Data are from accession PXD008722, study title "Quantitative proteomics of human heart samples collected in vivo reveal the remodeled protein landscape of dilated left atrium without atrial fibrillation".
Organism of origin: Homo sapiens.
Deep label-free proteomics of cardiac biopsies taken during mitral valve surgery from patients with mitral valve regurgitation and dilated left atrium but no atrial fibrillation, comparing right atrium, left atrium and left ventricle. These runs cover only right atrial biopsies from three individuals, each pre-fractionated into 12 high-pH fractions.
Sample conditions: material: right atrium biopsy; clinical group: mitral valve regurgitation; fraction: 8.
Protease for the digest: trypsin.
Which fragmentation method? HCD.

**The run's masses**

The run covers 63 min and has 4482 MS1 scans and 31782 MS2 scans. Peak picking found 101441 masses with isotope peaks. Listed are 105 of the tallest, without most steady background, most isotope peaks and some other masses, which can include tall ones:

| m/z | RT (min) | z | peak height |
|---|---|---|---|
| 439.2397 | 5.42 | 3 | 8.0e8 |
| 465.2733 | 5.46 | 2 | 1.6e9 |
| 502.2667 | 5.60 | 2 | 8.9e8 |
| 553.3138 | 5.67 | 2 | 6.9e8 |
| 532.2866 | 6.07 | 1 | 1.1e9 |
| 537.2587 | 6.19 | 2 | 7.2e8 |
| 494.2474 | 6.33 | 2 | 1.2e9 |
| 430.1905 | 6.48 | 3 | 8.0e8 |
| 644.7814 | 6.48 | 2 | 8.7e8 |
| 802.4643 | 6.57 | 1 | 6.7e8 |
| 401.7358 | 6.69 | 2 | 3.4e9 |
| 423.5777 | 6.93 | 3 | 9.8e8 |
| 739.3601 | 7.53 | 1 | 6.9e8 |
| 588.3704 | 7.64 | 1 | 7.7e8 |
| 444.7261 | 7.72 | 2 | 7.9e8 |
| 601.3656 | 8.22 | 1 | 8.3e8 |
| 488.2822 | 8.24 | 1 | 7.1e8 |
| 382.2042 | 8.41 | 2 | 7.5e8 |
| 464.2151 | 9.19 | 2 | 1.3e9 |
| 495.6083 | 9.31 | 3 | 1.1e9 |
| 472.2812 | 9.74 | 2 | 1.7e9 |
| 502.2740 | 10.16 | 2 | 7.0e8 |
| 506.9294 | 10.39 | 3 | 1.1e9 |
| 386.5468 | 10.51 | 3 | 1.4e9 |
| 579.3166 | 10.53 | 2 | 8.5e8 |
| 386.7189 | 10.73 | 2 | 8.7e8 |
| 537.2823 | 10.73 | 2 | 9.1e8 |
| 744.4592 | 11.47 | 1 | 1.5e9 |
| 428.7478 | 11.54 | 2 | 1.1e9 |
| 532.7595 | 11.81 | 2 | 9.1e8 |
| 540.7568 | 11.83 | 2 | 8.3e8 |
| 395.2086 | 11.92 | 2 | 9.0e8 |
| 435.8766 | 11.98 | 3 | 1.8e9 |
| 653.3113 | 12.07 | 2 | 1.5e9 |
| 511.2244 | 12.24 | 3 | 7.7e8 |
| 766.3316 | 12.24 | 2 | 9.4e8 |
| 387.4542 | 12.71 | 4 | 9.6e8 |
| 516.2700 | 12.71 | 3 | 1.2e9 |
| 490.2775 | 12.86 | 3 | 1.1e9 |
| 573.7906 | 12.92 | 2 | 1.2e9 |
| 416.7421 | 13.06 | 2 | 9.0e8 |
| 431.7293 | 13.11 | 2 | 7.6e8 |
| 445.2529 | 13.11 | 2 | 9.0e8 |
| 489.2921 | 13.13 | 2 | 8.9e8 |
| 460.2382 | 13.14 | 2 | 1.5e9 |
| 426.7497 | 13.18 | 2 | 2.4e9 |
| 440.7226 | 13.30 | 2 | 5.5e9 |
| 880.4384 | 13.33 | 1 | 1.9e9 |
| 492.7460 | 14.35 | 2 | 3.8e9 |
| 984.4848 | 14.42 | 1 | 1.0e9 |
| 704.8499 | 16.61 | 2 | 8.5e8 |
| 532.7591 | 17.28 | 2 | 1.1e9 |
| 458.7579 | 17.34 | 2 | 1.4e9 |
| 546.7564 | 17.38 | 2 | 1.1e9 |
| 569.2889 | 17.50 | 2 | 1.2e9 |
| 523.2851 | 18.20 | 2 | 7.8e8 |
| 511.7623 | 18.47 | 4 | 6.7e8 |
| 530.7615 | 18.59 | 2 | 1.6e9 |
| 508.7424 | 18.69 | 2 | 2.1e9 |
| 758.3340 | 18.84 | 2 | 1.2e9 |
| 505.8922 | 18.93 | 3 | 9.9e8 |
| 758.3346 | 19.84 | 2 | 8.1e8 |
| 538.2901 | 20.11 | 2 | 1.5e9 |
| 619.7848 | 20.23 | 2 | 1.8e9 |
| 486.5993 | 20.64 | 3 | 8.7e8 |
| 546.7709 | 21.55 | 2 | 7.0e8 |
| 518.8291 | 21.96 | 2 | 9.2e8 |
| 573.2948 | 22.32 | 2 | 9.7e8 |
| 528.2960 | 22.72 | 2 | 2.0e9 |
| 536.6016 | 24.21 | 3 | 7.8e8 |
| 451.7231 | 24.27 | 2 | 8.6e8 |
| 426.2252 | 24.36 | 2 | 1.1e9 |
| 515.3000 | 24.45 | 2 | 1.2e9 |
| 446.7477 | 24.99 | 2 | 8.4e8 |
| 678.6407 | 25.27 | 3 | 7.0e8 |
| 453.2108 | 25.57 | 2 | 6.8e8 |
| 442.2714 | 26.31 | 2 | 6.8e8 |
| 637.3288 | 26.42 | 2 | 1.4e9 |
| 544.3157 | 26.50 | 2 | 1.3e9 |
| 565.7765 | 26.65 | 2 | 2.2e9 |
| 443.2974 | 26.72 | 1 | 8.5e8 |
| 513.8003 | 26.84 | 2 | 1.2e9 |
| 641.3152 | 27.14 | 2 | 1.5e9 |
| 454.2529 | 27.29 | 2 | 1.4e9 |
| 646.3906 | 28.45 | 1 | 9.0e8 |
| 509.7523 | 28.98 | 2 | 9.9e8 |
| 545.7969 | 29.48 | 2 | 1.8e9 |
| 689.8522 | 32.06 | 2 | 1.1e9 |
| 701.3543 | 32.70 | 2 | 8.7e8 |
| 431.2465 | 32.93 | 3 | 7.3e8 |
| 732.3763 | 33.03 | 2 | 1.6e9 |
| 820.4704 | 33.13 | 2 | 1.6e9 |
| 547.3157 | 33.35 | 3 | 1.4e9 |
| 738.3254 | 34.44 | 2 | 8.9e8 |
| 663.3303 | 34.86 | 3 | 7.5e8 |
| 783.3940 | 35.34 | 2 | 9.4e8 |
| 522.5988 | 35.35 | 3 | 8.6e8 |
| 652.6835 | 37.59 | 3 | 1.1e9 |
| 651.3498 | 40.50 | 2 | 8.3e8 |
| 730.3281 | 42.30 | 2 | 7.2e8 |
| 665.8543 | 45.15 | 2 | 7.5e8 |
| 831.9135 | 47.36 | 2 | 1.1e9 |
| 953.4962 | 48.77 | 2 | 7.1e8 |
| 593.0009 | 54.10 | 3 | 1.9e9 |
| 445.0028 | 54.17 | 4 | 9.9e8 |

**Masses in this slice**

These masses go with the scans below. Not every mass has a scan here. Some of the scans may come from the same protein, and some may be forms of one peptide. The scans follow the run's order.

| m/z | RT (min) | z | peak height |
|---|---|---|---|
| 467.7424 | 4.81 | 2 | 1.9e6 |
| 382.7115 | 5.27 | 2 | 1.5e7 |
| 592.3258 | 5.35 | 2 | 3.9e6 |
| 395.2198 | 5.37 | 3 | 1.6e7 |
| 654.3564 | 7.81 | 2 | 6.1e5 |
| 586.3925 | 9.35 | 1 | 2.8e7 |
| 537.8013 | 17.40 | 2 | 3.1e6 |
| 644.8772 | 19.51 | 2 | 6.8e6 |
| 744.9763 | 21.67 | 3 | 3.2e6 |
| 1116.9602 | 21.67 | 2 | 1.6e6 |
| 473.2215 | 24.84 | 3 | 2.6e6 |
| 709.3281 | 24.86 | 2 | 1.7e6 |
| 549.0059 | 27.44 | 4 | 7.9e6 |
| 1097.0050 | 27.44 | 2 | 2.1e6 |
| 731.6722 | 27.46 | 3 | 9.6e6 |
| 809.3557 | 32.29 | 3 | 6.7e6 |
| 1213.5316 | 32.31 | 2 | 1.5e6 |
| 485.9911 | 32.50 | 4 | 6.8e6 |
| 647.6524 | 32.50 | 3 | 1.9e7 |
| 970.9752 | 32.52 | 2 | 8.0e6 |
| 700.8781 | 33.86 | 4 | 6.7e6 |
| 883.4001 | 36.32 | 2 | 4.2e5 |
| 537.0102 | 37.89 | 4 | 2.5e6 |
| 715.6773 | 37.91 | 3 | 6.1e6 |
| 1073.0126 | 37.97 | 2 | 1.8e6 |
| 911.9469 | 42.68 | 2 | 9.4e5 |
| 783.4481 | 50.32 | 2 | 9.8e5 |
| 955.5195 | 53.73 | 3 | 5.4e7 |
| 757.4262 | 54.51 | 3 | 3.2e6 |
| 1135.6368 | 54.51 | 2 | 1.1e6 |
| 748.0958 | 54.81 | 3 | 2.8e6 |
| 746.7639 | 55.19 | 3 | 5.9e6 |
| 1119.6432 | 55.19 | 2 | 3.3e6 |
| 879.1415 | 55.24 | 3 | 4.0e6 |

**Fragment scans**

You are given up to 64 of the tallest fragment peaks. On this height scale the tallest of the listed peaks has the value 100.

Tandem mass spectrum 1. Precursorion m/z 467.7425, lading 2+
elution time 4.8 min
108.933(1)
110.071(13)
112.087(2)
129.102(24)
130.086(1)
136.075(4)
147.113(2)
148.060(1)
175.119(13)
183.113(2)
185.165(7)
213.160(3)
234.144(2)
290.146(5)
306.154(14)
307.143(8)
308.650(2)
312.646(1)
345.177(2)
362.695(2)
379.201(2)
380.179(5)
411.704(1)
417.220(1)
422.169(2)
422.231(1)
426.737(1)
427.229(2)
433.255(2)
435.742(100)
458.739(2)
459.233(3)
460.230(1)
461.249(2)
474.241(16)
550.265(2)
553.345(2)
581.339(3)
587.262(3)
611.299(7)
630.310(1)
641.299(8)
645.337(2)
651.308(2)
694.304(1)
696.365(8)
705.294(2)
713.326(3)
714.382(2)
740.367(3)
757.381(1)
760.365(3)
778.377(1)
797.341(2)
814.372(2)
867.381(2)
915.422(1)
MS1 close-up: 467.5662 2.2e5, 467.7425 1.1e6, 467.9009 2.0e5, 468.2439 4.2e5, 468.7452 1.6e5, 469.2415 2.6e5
First choice: IVM(ox)REDR - very likely
Source protein: Coagulation factor XIII A chain (F13A1, P00488)
Peak assignments:
ion	m/z
imm. R-NH3	112.087
y1	175.119
a2	185.165
b2	213.160
y2	290.146
precursor-CH4SO++	435.742
precursor-H2O++	458.739
precursor-NH3++	459.233
b5-CH4SO	581.339
b5	645.337
b6-CH4SO	696.365
y5-NH3	705.294
b6	760.365

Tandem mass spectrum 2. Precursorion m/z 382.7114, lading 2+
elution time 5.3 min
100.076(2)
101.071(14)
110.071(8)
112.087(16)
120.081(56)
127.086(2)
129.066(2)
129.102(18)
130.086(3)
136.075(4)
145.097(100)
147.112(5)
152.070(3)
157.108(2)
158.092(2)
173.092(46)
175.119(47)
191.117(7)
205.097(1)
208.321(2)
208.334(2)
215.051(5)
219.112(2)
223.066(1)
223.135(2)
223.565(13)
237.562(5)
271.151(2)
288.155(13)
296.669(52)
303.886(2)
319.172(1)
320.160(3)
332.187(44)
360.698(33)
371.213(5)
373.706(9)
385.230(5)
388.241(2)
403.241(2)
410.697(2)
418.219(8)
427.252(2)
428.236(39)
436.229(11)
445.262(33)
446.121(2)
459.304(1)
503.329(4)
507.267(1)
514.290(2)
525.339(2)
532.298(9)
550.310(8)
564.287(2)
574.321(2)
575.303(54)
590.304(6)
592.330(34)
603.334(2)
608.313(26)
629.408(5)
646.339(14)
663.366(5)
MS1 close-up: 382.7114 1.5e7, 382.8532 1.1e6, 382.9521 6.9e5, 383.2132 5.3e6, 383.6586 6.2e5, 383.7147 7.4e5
First choice: TAFGGRR - near certain
Source protein: Coagulation factor XIII A chain (F13A1, P00488)
Peak assignments:
ion	m/z
imm. R-NH3	112.087
imm. F	120.081
a2	145.097
y1-H2O	157.108
y1-NH3	158.092
b2	173.092
y1	175.119
AF-CO internal	191.117
FG internal	205.097
AF internal	219.112
y4++	223.135
GGR internal	271.151
y5-NH3++	288.155
y5++	296.669
b3	320.160
y6++	332.187
y3-NH3	371.213
precursor-H2O++	373.706
y3	388.241
FGGR internal	418.219
y4-H2O	427.252
y4-NH3	428.236
y4	445.262
y5-NH3	575.303
b6	590.304
y5	592.330
y6-NH3	646.339
y6	663.366

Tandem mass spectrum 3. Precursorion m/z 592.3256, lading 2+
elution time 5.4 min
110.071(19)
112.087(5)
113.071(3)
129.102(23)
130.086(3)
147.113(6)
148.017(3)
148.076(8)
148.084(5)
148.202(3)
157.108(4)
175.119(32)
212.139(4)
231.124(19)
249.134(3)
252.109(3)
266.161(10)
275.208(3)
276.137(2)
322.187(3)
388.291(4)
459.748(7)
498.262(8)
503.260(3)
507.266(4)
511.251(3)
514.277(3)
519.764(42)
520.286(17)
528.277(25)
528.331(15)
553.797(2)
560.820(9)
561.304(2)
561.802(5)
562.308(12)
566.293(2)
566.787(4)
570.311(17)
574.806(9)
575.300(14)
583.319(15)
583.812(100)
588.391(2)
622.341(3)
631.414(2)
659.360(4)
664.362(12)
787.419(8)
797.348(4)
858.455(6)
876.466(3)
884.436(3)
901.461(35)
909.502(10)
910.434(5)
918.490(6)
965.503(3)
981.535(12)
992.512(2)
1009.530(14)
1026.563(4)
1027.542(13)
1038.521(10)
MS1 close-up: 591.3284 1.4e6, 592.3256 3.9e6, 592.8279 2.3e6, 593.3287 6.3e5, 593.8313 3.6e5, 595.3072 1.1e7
First choice: KHNQRPTFR - near certain
Source protein: Filamin-A (FLNA, P21333)
Peak assignments:
ion	m/z
imm. H	110.071
imm. R-NH3	112.087
y1-H2O	157.108
y1	175.119
b2-NH3	249.134
HN internal	252.109
b2	266.161
y2	322.187
y7++	459.748
y4-NH3	503.260
y8-NH3++	519.764
y4	520.286
y8++	528.277
precursor-H2O++	583.319
precursor-NH3++	583.812
y5-NH3	659.360
b5	664.362
y6-NH3	787.419
y7-NH3	901.461
y7	918.490
a8	981.535
b8-NH3	992.512
b8	1009.530
y8-NH3	1038.521

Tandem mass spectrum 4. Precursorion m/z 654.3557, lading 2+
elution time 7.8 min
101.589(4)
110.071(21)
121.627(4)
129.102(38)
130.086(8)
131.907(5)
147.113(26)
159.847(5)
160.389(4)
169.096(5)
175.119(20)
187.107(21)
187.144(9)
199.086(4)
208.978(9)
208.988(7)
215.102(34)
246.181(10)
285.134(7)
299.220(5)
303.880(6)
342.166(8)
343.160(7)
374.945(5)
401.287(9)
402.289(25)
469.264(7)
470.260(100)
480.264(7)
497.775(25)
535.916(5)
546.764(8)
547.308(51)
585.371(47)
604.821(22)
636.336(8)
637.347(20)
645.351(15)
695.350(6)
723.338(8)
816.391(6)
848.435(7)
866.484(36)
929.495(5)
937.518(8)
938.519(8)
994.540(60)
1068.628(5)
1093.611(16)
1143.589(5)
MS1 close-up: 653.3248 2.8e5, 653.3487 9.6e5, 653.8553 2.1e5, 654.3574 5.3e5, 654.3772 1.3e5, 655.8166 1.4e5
First choice: VN(deam)VGAGSHPNKVK - near certain
Source protein: Filamin-A (FLNA, P21333)
Peak assignments:
ion	m/z
imm. H	110.071
y1-H2O	129.102
y1-NH3	130.086
y1	147.113
a2	187.107
b2	215.102
y2	246.181
N(deam)VGA internal	343.160
y9++	469.264
y10++	497.775
y11++	547.308
y5	585.371
y12++	604.821
precursor-H2O++	645.351
a8	695.350
b8	723.338
y8	866.484
y9	937.518
y9 isotope	938.519
y10	994.540
y11	1093.611
b12-H2O	1143.589

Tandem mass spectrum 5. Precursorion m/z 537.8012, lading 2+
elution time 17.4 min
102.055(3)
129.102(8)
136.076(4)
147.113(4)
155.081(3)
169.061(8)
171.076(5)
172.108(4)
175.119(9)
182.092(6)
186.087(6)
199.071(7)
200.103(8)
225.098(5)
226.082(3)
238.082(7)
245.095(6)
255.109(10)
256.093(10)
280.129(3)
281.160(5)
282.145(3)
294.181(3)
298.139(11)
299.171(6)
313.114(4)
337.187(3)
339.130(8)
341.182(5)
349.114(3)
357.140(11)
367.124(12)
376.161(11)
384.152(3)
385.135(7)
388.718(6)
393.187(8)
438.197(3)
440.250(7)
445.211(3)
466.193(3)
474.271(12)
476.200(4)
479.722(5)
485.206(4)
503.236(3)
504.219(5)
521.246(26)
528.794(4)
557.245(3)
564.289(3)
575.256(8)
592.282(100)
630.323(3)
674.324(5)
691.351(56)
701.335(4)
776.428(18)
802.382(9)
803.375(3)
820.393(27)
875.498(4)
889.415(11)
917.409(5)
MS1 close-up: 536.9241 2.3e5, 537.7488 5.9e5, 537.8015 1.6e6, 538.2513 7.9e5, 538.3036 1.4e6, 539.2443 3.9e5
First choice: QAVPDKVW(kyn)K - long shot
Source protein: Cadherin-13 (CDH13, P55290), if the peptide is right
Peak assignments:
ion	m/z
y1-H2O	129.102
y1	147.113
a2	172.108
b2-H2O	182.092
b2	200.103
b3-H2O	281.160
b3-NH3	282.145
b3	299.171
y2	337.187
y6++	388.718
precursor-H2O++	528.794
y6	776.428
y7	875.498

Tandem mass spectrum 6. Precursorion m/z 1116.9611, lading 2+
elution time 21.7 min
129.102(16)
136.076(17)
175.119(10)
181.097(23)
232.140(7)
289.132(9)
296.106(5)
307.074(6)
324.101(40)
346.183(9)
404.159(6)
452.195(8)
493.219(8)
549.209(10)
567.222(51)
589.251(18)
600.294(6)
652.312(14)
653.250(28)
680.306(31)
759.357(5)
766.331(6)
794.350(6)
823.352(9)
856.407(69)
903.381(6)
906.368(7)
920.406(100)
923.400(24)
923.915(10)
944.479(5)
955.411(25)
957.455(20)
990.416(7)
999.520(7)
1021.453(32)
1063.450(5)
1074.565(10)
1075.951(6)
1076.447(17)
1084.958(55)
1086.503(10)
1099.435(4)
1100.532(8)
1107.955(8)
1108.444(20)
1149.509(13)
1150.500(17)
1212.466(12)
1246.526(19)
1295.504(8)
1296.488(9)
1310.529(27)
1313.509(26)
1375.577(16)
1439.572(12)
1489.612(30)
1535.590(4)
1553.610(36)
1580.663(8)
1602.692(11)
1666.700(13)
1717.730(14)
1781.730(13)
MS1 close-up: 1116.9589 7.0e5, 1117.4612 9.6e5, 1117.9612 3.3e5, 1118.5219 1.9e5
First choice: YC(cam)KDINEC(cam)ETPGIC(cam)M(ox)NGR - near certain
Source protein: Fibrillin-1 (FBN1, P35555)
Peak assignments:
ion	m/z
imm. Y	136.076
y1	175.119
y2	232.140
C(cam)K internal	289.132
a2	296.106
b2	324.101
y3	346.183
C(cam)KD internal	404.159
b3	452.195
y4	493.219
b4-H2O	549.209
b4	567.222
y5-CH4SO	589.251
a5	652.312
y5	653.250
b5	680.306
y7-CH4SO	759.357
y6	766.331
b6	794.350
y7	823.352
y8-CH4SO	856.407
y8-NH3	903.381
b7-NH3	906.368
y8	920.406
b7	923.400
y16++	955.411
y9-CH4SO	957.455
y9	1021.453
precursor-CH4SO++	1084.958
y10-CH4SO	1086.503
precursor-H2O++	1107.955
precursor-NH3++	1108.444
y10	1150.500
b9	1212.466
y11-CH4SO	1246.526
b10-H2O	1295.504
b10-NH3	1296.488
y11	1310.529
b10	1313.509
y12-CH4SO	1375.577
y12	1439.572
y13-CH4SO	1489.612
y13-H2O	1535.590
y13	1553.610
b13	1580.663
y14-CH4SO	1602.692
y14	1666.700
y15-CH4SO	1717.730
y15	1781.730

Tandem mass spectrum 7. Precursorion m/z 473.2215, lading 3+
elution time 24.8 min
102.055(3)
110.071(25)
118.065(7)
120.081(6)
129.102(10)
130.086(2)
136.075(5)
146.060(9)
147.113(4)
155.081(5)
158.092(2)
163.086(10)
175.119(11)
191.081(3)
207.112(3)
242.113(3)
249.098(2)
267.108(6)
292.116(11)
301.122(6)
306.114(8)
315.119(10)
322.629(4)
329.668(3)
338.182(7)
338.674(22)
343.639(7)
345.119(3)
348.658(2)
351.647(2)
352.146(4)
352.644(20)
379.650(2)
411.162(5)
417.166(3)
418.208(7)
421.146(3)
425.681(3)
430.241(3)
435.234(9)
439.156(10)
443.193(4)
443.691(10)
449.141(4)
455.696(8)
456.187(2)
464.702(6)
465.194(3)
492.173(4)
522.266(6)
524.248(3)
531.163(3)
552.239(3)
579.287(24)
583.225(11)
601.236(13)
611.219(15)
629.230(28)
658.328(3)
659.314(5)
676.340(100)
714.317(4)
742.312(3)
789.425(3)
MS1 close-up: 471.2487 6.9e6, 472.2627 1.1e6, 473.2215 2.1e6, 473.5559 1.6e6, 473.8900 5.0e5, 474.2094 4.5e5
First choice: W(kyn)GDEHIPGSPYR - very likely
Source protein: Filamin-A (FLNA, P21333)
Peak assignments:
ion	m/z
imm. E	102.055
imm. H	110.071
imm. Y	136.075
PG internal	155.081
y1-NH3	158.092
a1	163.086
y1	175.119
PGS internal	242.113
EH-H2O internal	249.098
EH internal	267.108
b5-H2O++	306.114
b5++	315.119
y6-H2O++	329.668
y2	338.182
y6++	338.674
b3-H2O	345.119
y3-NH3	418.208
y3	435.234
GDEH internal	439.156
b4	492.173
y4	522.266
y5	579.287
a5	601.236
b5-H2O	611.219
b5	629.230
y6-H2O	658.328
y6-NH3	659.314
y6	676.340
a6	714.317
b6	742.312
y7	789.425

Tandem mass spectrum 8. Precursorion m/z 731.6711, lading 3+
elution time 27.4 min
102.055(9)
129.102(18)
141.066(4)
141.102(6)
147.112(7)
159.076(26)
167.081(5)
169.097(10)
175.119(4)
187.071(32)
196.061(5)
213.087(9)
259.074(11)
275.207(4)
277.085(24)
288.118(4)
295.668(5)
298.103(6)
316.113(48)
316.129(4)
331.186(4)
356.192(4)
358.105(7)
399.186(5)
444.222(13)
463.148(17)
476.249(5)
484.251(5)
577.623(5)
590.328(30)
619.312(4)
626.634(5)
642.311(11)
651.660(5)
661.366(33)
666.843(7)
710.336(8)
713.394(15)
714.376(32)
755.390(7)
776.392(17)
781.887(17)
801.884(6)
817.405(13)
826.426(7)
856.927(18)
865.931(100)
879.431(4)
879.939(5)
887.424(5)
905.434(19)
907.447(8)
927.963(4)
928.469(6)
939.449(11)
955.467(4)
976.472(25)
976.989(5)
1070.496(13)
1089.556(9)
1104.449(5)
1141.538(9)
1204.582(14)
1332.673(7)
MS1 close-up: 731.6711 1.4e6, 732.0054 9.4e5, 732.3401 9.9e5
First choice: DAEM(ox)PATEKDLAEDAPW(diox)KK - very likely
Source protein: Filamin-A (FLNA, P21333)
Peak assignments:
ion	m/z
imm. E	102.055
y1-H2O	129.102
PA-CO internal	141.102
y1	147.112
a2	159.076
PA internal	169.097
b2	187.071
EM(ox)-H2O internal	259.074
y2	275.207
EM(ox) internal	277.085
a3	288.118
y4++	295.668
b3-H2O	298.103
b3	316.113
PW(diox) internal	316.129
y5++	331.186
PATE internal	399.186
PW(diox)K internal	444.222
b4	463.148
y3-NH3	476.249
y4	590.328
y16+++	626.634
PATEKD internal	642.311
y5	661.366
y11++	666.843
precursor-CH4SO+++	710.336
y6	776.392
y13++	781.887
y14++	817.405
y15-H2O++	856.927
y15++	865.931
y7-H2O	887.424
y7	905.434
y16-CH4SO++	907.447
y16++	939.449
y8	976.472
y9	1089.556
b10	1104.449
y10	1204.582
y11	1332.673

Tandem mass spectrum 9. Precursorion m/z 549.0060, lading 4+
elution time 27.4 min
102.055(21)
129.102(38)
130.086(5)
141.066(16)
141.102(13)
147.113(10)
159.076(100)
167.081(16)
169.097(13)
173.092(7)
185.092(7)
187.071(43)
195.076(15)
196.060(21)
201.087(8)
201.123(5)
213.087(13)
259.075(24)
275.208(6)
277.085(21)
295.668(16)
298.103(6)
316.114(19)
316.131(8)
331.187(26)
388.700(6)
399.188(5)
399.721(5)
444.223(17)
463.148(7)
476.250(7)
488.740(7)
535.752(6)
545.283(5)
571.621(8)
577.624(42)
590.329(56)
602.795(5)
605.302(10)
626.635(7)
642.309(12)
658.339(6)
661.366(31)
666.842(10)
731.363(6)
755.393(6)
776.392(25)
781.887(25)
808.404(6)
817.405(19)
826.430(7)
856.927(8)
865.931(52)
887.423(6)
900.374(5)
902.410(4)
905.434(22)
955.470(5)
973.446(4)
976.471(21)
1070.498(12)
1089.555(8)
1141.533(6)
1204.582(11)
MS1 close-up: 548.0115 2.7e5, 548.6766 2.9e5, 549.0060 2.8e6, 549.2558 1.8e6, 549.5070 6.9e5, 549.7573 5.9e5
Same neutral mass as scan 8, in a different charge state and at about the same time. Shared peaks include scan 8's y8, y9, y10, y11++, y13++, y14++, y15++ and y16+++.
First choice: DAEM(ox)PATEKDLAEDAPW(diox)KK - very likely
Source protein: Filamin-A (FLNA, P21333)
Peak assignments:
ion	m/z
imm. E	102.055
y1-H2O	129.102
y1-NH3	130.086
PA-CO internal	141.102
y1	147.113
a2	159.076
PA internal	169.097
AT internal	173.092
b2	187.071
AE internal	201.087
EM(ox)-H2O internal	259.075
y2	275.208
EM(ox) internal	277.085
y4++	295.668
b3-H2O	298.103
b3	316.114
PW(diox) internal	316.131
y5++	331.187
y6++	388.700
PATE internal	399.188
PW(diox)K internal	444.223
b4	463.148
y3-NH3	476.250
y8++	488.740
y9++	545.283
y15+++	577.624
y4	590.329
y10++	602.795
y16+++	626.635
PATEKD internal	642.309
y5	661.366
y11++	666.842
y12++	731.363
y6	776.392
y13++	781.887
y14-H2O++	808.404
y14++	817.405
y15-H2O++	856.927
y15++	865.931
y7-H2O	887.423
y7	905.434
y8	976.471
y9	1089.555
y10	1204.582

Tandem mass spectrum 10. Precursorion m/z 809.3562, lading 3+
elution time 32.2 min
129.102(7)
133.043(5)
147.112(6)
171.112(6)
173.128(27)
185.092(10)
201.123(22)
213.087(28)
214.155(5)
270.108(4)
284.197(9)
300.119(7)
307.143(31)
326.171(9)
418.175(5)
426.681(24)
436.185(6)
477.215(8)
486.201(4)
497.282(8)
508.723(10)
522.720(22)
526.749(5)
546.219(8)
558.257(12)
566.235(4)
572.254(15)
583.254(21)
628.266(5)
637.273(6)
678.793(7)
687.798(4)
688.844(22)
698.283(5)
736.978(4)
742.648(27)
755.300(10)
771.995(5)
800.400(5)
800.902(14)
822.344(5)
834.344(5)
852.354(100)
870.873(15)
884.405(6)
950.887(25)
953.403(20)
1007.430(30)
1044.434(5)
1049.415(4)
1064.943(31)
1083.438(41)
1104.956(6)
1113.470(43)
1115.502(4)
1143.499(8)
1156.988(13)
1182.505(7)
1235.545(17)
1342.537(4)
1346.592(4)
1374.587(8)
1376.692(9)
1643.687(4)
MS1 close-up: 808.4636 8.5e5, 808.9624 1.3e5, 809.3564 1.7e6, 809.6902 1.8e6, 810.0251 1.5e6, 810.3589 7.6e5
First choice: none found

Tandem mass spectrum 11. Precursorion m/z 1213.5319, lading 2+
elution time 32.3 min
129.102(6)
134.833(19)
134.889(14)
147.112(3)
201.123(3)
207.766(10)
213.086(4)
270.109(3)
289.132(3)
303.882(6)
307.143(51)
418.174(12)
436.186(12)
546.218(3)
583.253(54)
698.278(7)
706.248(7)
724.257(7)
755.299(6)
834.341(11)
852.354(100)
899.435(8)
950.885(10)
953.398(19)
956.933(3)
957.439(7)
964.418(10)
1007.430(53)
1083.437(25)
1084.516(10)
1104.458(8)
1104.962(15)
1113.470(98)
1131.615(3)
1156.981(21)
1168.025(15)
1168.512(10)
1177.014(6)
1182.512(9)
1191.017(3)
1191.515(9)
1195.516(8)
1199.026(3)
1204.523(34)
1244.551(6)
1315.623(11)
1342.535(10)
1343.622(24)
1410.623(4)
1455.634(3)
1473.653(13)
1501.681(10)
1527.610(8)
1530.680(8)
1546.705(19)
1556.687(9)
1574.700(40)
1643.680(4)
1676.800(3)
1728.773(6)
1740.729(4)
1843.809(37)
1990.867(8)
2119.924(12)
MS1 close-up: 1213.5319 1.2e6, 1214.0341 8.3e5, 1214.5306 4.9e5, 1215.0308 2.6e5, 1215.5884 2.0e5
First choice: unknown

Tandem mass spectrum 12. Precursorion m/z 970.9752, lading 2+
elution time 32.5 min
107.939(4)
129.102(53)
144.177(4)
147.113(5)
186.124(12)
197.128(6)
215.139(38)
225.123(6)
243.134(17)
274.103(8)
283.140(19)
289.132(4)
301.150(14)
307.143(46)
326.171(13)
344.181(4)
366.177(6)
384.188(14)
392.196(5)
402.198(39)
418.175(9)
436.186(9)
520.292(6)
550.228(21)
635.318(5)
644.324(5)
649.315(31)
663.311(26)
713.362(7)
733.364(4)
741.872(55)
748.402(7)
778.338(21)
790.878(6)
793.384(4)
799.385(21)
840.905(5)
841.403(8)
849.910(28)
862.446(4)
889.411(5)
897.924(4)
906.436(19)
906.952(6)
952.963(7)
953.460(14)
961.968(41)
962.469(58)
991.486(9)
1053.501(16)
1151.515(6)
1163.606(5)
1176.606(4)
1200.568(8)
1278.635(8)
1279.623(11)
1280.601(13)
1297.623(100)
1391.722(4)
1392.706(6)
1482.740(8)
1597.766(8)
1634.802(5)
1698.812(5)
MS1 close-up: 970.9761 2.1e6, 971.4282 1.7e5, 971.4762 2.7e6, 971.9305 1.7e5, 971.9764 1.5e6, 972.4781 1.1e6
First choice: EITN(deam)GKPFFKDINEC(cam)K - near certain
Source protein: Fibrillin-1 (FBN1, P35555)
Peak assignments:
ion	m/z
y1-H2O	129.102
y1	147.113
GK internal	186.124
a2	215.139
b2-H2O	225.123
b2	243.134
TN(deam)G internal	274.103
y2-H2O	289.132
N(deam)GK internal	301.150
y2	307.143
b3-H2O	326.171
b3	344.181
PFF internal	392.196
TN(deam)GK internal	402.198
y3-H2O	418.175
y3	436.186
KPFF internal	520.292
y4	550.228
PFFKD internal	635.318
b6	644.324
y10++	649.315
y5	663.311
y11++	713.362
y12-NH3++	733.364
y12++	741.872
PFFKDI internal	748.402
y6	778.338
y13-NH3++	790.878
y13++	799.385
y14-H2O++	840.905
y14-NH3++	841.403
y14++	849.910
y7-NH3	889.411
b15++	897.924
y7	906.436
precursor-H2O++	961.968
precursor-NH3++	962.469
y8	1053.501
b10	1163.606
y9	1200.568
b11	1278.635
y10-H2O	1279.623
y10-NH3	1280.601
y10	1297.623
b12	1391.722
y12	1482.740
y13	1597.766
b14	1634.802
y14	1698.812

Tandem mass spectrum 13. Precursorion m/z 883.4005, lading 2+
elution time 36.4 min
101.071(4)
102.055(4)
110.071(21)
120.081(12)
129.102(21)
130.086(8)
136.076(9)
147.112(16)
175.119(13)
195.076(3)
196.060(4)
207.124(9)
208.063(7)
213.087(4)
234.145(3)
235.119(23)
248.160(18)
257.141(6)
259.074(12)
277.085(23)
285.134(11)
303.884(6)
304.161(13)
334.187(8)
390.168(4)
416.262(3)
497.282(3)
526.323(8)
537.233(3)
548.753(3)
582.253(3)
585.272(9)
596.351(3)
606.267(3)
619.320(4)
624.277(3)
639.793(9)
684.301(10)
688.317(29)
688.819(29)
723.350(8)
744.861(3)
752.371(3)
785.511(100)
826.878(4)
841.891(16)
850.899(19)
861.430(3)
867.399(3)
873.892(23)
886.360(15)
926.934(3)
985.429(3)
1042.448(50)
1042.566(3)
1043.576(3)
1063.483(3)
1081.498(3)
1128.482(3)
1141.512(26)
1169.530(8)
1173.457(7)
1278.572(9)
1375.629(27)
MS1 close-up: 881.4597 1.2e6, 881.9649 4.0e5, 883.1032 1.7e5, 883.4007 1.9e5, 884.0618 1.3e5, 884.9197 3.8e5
First choice: EM(ox)LPHVGVSDFC(cam)ETK selected as M+1 - near certain
Source protein: DNA-directed RNA polymerase II subunit RPB2 (POLR2B, P30876)
Peak assignments:
ion	m/z
a1	102.055
imm. H	110.071
imm. F	120.081
y1-H2O	129.102
y1-NH3	130.086
y1	147.112
PH-CO internal	207.124
b2-CH4SO	213.087
PH internal	235.119
y2	248.160
b2-H2O	259.074
b2	277.085
PHV internal	334.187
b3	390.168
y4	537.233
b5-H2O	606.267
b5	624.277
y11++	639.793
y5	684.301
y12++	688.317
y12++ isotope	688.819
b6	723.350
y13++	744.861
precursor-CH4SO++	850.899
b8-H2O	861.430
precursor-H2O++	873.892
y7	886.360
y8	985.429
y9	1042.448
b10-H2O	1063.483
b10	1081.498
y10	1141.512
y11	1278.572
y12	1375.629

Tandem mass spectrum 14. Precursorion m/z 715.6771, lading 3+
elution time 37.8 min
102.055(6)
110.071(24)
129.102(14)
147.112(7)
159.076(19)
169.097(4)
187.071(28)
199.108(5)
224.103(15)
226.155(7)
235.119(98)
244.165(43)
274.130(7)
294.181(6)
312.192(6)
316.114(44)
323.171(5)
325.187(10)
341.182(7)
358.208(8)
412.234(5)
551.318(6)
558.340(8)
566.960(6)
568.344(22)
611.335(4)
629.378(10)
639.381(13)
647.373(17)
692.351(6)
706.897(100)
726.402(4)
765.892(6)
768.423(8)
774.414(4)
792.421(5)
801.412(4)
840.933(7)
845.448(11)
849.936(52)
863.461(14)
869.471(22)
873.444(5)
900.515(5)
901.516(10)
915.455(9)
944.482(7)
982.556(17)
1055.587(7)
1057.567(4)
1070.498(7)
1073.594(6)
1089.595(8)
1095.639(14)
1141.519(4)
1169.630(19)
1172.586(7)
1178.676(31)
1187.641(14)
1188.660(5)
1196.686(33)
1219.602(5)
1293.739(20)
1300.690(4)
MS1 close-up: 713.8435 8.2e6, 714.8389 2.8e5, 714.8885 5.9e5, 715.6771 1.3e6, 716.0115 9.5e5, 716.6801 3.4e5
Relative to scan 8, the neutral mass is about 47.98 Da lighter. The peaks in common include scan 8's b2, b3 and y1. Moved by the same mass, divided by the ion's charge: that scan's y16++ to 915.455.
First choice: DAEMPATEKDLAEDAPWKK - near certain
Source protein: Filamin-A (FLNA, P21333)
Peak assignments:
ion	m/z
imm. E	102.055
y1-H2O	129.102
y1	147.112
a2	159.076
b2	187.071
b3	316.114
PWK internal	412.234
y4	558.340
y5	629.378
y13++	765.892
y14++	801.412
y15-H2O++	840.933
y15++	849.936
y7	873.444
y16++	915.455
y8	944.482
y9	1057.567
y10	1172.586
y11	1300.690

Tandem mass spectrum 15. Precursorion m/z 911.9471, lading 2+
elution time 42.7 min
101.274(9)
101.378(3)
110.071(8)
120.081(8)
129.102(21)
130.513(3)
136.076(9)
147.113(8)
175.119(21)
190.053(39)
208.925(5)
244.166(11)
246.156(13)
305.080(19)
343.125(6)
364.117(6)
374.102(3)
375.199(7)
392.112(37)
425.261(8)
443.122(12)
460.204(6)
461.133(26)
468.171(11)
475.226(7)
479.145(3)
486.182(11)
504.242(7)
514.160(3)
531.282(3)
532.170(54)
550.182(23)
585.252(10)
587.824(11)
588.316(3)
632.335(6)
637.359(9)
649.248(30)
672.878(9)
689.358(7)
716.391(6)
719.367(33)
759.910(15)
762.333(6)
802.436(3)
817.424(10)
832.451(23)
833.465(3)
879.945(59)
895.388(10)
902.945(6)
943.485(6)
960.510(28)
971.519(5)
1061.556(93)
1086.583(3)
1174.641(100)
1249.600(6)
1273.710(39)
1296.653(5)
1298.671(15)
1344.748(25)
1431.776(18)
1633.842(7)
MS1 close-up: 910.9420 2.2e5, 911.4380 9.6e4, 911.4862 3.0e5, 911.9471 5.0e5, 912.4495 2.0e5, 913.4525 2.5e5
First choice: (ac)-M(ox)DSSAVITQISKEEAR - near certain
Source protein: Carboxy-terminal domain RNA polymerase II polypeptide A small phosphatase 1 (CTDSP1, Q9GZU7)
Peak assignments:
ion	m/z
y1	175.119
b1	190.053
y2	246.156
b2	305.080
a3	364.117
b3-H2O	374.102
y3	375.199
b3	392.112
b4-H2O	461.133
b4	479.145
b5-CH4SO	486.182
y4	504.242
y9++	531.282
b5-H2O	532.170
b5	550.182
b6-CH4SO	585.252
y10++	587.824
y5	632.335
y11++	637.359
b6	649.248
y12++	672.878
y13++	716.391
y6	719.367
y14++	759.910
b7	762.333
y15++	817.424
y7	832.451
precursor-CH4SO++	879.945
precursor-H2O++	902.945
y8-NH3	943.485
y8	960.510
y9	1061.556
y10	1174.641
y11	1273.710
y12	1344.748
y13	1431.776
y15	1633.842

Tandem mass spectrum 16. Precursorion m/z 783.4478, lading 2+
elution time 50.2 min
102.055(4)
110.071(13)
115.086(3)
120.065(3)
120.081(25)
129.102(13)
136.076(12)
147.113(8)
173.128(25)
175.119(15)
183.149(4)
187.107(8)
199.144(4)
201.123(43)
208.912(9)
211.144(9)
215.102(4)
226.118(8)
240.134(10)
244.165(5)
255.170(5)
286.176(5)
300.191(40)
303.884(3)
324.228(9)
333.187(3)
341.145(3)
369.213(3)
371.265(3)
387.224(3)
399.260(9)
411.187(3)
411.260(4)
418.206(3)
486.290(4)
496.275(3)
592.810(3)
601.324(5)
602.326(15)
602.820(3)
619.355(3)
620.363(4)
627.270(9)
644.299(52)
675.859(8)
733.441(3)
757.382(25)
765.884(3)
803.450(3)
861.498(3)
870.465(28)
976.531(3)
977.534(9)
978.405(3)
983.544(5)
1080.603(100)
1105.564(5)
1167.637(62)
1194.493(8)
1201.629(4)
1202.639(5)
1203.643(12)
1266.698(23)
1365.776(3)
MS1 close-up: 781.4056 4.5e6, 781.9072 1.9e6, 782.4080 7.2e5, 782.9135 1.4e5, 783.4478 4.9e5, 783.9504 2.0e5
First choice: SIVVSPILIPENQ(deam)R - likely; or SIVVSPILIPEN(deam)QR - long shot
Same sequence; the site is what is uncertain.
Source protein: Cadherin-13 (CDH13, P55290)
Peak assignments for the first candidate:
ion	m/z
imm. E	102.055
a2	173.128
y1	175.119
PI-CO internal	183.149
VS internal	187.107
VV internal	199.144
b2	201.123
PI internal	211.144
VVS internal	286.176
b3	300.191
PIL internal	324.228
PEN internal	341.145
a4	371.265
b4	399.260
SPIL internal	411.260
y3	418.206
b5	486.290
y5-NH3	627.270
y5	644.299
y6	757.382
y7	870.465
y8	983.544
y9	1080.603
y10	1167.637
y11	1266.698
y12	1365.776

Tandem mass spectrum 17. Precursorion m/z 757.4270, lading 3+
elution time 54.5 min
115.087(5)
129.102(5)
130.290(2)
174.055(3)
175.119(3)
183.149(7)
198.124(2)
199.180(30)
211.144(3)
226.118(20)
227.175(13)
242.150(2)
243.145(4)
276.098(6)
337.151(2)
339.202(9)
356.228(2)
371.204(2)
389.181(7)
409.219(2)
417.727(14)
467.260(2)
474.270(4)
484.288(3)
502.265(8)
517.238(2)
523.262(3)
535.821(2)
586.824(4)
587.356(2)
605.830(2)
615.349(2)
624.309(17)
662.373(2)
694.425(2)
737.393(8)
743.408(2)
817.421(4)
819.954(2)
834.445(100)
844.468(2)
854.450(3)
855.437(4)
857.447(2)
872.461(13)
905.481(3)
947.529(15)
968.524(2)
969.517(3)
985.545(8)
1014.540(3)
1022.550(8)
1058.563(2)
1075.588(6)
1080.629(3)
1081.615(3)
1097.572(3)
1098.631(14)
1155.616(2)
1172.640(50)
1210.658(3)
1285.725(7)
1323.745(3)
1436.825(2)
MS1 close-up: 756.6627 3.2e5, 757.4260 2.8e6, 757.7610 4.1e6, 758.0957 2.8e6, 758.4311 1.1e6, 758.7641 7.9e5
First choice: LLGW(diox)IQNKLPQLPITNFSR - very likely
Source protein: Filamin-A (FLNA, P21333)
Peak assignments:
ion	m/z
y1	175.119
LP-CO internal	183.149
PQ-CO internal	198.124
a2	199.180
LP internal	211.144
PQ internal	226.118
b2	227.175
IQ internal	242.150
NK internal	243.145
GW(diox) internal	276.098
LPQ internal	339.202
NKL internal	356.228
QNK internal	371.204
LGW(diox) internal	389.181
y3	409.219
y7++	417.727
y8++	474.270
IQNK internal	484.288
b4	502.265
GW(diox)IQ internal	517.238
y4	523.262
y10++	586.824
a5	587.356
b5	615.349
y5	624.309
b11++	662.373
y6	737.393
b6	743.408
y7-NH3	817.421
y14-NH3++	819.954
y7	834.445
b7	857.447
y8	947.529
b8-NH3	968.524
b8	985.545
y17++	1022.550
y9-NH3	1058.563
y9	1075.588
b9	1098.631
y10-NH3	1155.616
y10	1172.640
y11	1285.725
b11	1323.745
b12	1436.825

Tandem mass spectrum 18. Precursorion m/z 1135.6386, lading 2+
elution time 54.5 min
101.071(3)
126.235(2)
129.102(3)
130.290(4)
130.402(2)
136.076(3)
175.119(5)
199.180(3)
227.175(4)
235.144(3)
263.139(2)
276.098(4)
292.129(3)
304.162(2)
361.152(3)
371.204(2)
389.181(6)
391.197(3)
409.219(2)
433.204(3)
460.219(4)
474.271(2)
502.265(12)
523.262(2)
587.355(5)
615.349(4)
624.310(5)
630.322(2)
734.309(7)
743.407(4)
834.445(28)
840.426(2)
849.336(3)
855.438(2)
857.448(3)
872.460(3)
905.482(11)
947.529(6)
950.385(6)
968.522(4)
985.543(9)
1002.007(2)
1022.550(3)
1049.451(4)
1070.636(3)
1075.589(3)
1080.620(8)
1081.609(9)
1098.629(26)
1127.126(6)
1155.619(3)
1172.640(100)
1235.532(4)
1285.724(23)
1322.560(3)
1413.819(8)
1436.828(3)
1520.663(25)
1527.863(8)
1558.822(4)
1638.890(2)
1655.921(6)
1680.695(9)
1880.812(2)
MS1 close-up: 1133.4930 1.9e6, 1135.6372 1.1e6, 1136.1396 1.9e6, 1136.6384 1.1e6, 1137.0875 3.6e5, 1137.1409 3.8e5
Same neutral mass as scan 17, at another charge and at about the same time. Shared peaks include that scan's y4, y5, y7, y8, y9, y10, y11 and y17++.
First choice: LLGW(diox)IQNKLPQLPITNFSR - very likely
Source protein: Filamin-A (FLNA, P21333)
Peak assignments:
ion	m/z
imm. Q	101.071
y1	175.119
a2	199.180
b2	227.175
GW(diox) internal	276.098
QNK internal	371.204
LGW(diox) internal	389.181
y3	409.219
W(diox)IQ internal	460.219
a4	474.271
b4	502.265
y4	523.262
a5	587.355
b5	615.349
y5	624.310
b6	743.407
y7	834.445
b7-NH3	840.426
b7	857.448
y8	947.529
b8-NH3	968.522
b8	985.543
y17++	1022.550
a9	1070.636
y9	1075.589
b9-H2O	1080.620
b9-NH3	1081.609
b9	1098.629
precursor-NH3++	1127.126
y10-NH3	1155.619
y10	1172.640
y11	1285.724
y12	1413.819
b12	1436.828
y13	1527.863
y14-NH3	1638.890
y14	1655.921

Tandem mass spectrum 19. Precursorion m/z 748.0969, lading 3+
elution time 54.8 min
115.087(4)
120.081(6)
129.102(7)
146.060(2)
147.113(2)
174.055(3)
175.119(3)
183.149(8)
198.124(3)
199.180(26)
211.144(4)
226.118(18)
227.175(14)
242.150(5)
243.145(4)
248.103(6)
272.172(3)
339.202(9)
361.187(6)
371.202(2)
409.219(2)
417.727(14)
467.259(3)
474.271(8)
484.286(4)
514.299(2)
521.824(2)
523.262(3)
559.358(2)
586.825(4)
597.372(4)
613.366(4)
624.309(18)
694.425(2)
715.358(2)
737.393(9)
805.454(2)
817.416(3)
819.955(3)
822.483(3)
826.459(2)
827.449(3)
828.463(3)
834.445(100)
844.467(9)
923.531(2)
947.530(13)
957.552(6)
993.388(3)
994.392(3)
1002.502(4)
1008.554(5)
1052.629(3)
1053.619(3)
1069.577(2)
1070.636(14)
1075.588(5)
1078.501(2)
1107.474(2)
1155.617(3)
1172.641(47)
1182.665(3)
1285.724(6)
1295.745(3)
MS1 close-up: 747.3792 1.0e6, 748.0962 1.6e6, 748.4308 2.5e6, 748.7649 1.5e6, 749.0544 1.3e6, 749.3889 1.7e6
Against scan 17, this peptide measures about 27.99 Da lighter. Recurring here: scan 17's y6, y7, y7++, y8, y9, y10, y10++ and y11. Shifted by that mass, divided by the ion's charge: scan 17's b4 to 474.271, b8 to 957.552, b9 to 1070.636, b11 to 1295.745, y17++ to 1008.554.
First choice: LLGW(kyn)IQNKLPQLPITNFSR - very likely
Source protein: Filamin-A (FLNA, P21333)
Peak assignments:
ion	m/z
imm. F	120.081
y1	175.119
LP-CO internal	183.149
PQ-CO internal	198.124
a2	199.180
LP internal	211.144
PQ internal	226.118
b2	227.175
IQ internal	242.150
NK internal	243.145
GW(kyn) internal	248.103
LPQ internal	339.202
LGW(kyn) internal	361.187
QNK internal	371.202
y3	409.219
y7++	417.727
b4	474.271
IQNK internal	484.286
y4	523.262
y10++	586.825
y5	624.309
y6	737.393
y7-NH3	817.416
y14-NH3++	819.955
y14++	828.463
y7	834.445
y8	947.530
b8	957.552
y17++	1008.554
b9-H2O	1052.629
b9	1070.636
y9	1075.588
y10-NH3	1155.617
y10	1172.641
y11	1285.724
b11	1295.745

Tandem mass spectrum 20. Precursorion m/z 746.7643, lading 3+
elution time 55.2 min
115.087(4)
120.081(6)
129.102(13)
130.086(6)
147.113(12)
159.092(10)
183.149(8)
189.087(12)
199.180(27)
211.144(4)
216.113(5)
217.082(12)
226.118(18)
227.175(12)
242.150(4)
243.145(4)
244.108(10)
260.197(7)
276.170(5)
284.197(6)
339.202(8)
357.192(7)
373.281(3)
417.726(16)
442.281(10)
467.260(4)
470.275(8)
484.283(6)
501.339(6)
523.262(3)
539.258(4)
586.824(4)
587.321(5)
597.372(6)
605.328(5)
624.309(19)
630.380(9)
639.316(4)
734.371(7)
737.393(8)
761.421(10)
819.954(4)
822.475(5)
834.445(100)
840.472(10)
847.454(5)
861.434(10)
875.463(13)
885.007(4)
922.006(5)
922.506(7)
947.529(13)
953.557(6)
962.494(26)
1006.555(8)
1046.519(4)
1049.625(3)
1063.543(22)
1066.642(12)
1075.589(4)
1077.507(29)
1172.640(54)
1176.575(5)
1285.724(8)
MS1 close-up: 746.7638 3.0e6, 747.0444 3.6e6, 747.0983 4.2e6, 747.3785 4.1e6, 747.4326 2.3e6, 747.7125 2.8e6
Relative to scan 19, this peptide measures about 4.00 Da lighter. Recurring here: that scan's y6, y7, y7++, y8, y9, y10, y10++ and y11. Moved by the same mass, divided by the ion's charge: that scan's b4 to 470.275, b8 to 953.557, b9 to 1066.642, y17++ to 1006.555.
First choice: LLGWIQNKLPQLPITNFSR - near certain
Source protein: Filamin-A (FLNA, P21333)
Peak assignments:
ion	m/z
imm. F	120.081
imm. W	159.092
LP-CO internal	183.149
a2	199.180
LP internal	211.144
GW-CO internal	216.113
PQ internal	226.118
b2	227.175
IQ internal	242.150
NK internal	243.145
GW internal	244.108
b3	284.197
LPQ internal	339.202
LGW internal	357.192
y7++	417.726
a4	442.281
b4	470.275
IQNK internal	484.283
y4	523.262
y10++	586.824
y10++ isotope	587.321
y5	624.309
y6	737.393
y14-NH3++	819.954
y7	834.445
y15++	885.007
y8	947.529
b8	953.557
y17++	1006.555
b9	1066.642
y9	1075.589
y10	1172.640
y11	1285.724
Looks chimeric with: SEFKLELDDVTSNMEQIIK [z=3] - y1 147.113, b2 217.082, y2 260.197, y3 373.281, y4 501.339, b5 605.328, y5 630.380, b6 734.371, y6 761.421, b7 847.454, y7 875.463, y8 962.494, y9 1063.543, b9 1077.507, b10 1176.575

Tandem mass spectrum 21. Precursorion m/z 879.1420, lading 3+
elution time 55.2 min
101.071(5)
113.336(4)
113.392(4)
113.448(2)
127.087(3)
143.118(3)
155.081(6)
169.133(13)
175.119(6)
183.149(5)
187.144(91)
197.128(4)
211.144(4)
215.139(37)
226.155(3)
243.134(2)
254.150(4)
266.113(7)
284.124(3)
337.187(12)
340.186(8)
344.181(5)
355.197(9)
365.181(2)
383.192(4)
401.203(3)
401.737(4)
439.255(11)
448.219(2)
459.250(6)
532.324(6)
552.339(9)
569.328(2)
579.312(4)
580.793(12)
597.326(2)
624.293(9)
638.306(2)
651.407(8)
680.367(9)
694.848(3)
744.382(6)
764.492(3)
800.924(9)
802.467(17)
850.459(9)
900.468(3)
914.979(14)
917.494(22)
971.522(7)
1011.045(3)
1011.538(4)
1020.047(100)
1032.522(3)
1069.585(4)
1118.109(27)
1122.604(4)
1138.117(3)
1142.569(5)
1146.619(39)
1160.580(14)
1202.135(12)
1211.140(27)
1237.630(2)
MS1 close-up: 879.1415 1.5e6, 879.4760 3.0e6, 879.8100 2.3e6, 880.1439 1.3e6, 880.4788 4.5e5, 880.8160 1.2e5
First choice: TLEGPVPLEVIVIDQN(deam)DNRPIFR - near certain
Source protein: Cadherin-13 (CDH13, P55290)
Peak assignments:
ion	m/z
imm. Q	101.071
GP-CO internal	127.087
GP internal	155.081
y1	175.119
PL-CO internal	183.149
a2	187.144
b2-H2O	197.128
PL internal	211.144
b2	215.139
LE internal	243.134
GPV internal	254.150
EGP-H2O internal	266.113
EGP internal	284.124
PLE internal	340.186
b3	344.181
b4-H2O	383.192
b4	401.203
y6++	401.737
VPLE internal	439.255
y7++	459.250
y4	532.324
PLEVI internal	552.339
a6	569.328
b6-H2O	579.312
y9++	580.793
b6	597.326
y10++	638.306
PLEVIV internal	651.407
y11++	694.848
y12++	744.382
y13++	800.924
y6	802.467
y14++	850.459
y7-NH3	900.468
y15++	914.979
y7	917.494
y16++	971.522
y17-H2O++	1011.045
y17-NH3++	1011.538
y17++	1020.047
y8	1032.522
y18++	1069.585
y19++	1118.109
y9-H2O	1142.569
y20++	1146.619
y9	1160.580
y21-H2O++	1202.135
y21++	1211.140

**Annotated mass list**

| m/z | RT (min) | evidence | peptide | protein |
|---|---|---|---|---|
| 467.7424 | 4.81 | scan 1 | IVM(ox)REDR | F13A1 |
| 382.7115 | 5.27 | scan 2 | TAFGGRR | F13A1 |
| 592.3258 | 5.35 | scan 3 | KHNQRPTFR | FLNA |
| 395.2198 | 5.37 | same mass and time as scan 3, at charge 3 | KHNQRPTFR | FLNA |
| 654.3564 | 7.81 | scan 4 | VN(deam)VGAGSHPNKVK | FLNA |
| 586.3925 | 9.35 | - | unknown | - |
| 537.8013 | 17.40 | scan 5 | QAVPDKVW(kyn)K (only a guess) | CDH13, if the peptide is right |
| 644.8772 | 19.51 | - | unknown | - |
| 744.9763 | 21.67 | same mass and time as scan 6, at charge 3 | YC(cam)KDINEC(cam)ETPGIC(cam)M(ox)NGR | FBN1 |
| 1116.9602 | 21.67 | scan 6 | YC(cam)KDINEC(cam)ETPGIC(cam)M(ox)NGR | FBN1 |
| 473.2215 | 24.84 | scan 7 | W(kyn)GDEHIPGSPYR | FLNA |
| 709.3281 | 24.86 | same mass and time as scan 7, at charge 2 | W(kyn)GDEHIPGSPYR | FLNA |
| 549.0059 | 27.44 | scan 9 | DAEM(ox)PATEKDLAEDAPW(diox)KK | FLNA |
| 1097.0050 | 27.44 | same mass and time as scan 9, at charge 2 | DAEM(ox)PATEKDLAEDAPW(diox)KK | FLNA |
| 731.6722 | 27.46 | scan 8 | DAEM(ox)PATEKDLAEDAPW(diox)KK | FLNA |
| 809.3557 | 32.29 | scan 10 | unknown | - |
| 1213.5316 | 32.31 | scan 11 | unknown | - |
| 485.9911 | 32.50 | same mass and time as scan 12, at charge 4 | EITN(deam)GKPFFKDINEC(cam)K | FBN1 |
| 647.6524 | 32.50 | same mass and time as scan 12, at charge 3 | EITN(deam)GKPFFKDINEC(cam)K | FBN1 |
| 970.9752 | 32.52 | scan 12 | EITN(deam)GKPFFKDINEC(cam)K | FBN1 |
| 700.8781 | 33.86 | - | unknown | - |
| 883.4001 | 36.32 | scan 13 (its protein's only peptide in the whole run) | EM(ox)LPHVGVSDFC(cam)ETK selected as M+1 | POLR2B (rests on one peptide) |
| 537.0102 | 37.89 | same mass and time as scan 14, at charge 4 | DAEMPATEKDLAEDAPWKK | FLNA |
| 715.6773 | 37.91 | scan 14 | DAEMPATEKDLAEDAPWKK | FLNA |
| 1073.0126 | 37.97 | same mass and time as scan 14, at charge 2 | DAEMPATEKDLAEDAPWKK | FLNA |
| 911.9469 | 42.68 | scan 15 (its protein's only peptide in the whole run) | (ac)-M(ox)DSSAVITQISKEEAR | CTDSP1 (rests on one peptide) |
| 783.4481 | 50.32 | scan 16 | SIVVSPILIPENQ(deam)R (site uncertain) | CDH13 |
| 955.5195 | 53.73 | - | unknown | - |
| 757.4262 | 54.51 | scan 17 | LLGW(diox)IQNKLPQLPITNFSR | FLNA |
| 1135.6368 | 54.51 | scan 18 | LLGW(diox)IQNKLPQLPITNFSR | FLNA |
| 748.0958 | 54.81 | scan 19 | LLGW(kyn)IQNKLPQLPITNFSR | FLNA |
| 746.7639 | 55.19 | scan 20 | LLGWIQNKLPQLPITNFSR | FLNA |
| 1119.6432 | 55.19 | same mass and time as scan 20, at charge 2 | LLGWIQNKLPQLPITNFSR | FLNA |
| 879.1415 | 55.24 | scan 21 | TLEGPVPLEVIVIDQN(deam)DNRPIFR | CDH13 |

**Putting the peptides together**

- Scans 1 and 2: 2 peptides of Coagulation factor XIII A chain (F13A1, P00488). These scans cover residues 7-13 and 135-141 of its 732 residues.
- Scans 3, 4, 7, 8, 9, 14, 17, 18, 19 and 20: 5 peptides of Filamin-A (FLNA, P21333). These scans cover residues 25-43, 92-100, 172-190, 761-773 and 2632-2643 of its 2647 residues.
- Scans 6 and 12: 2 peptides of Fibrillin-1 (FBN1, P35555). These scans cover residues 610-627 and 1018-1033 of its 2871 residues.
- Scans 16 and 21: 2 peptides of Cadherin-13 (CDH13, P55290). These scans cover residues 139-152 and 224-246 of its 713 residues. Scan 5 may belong here too.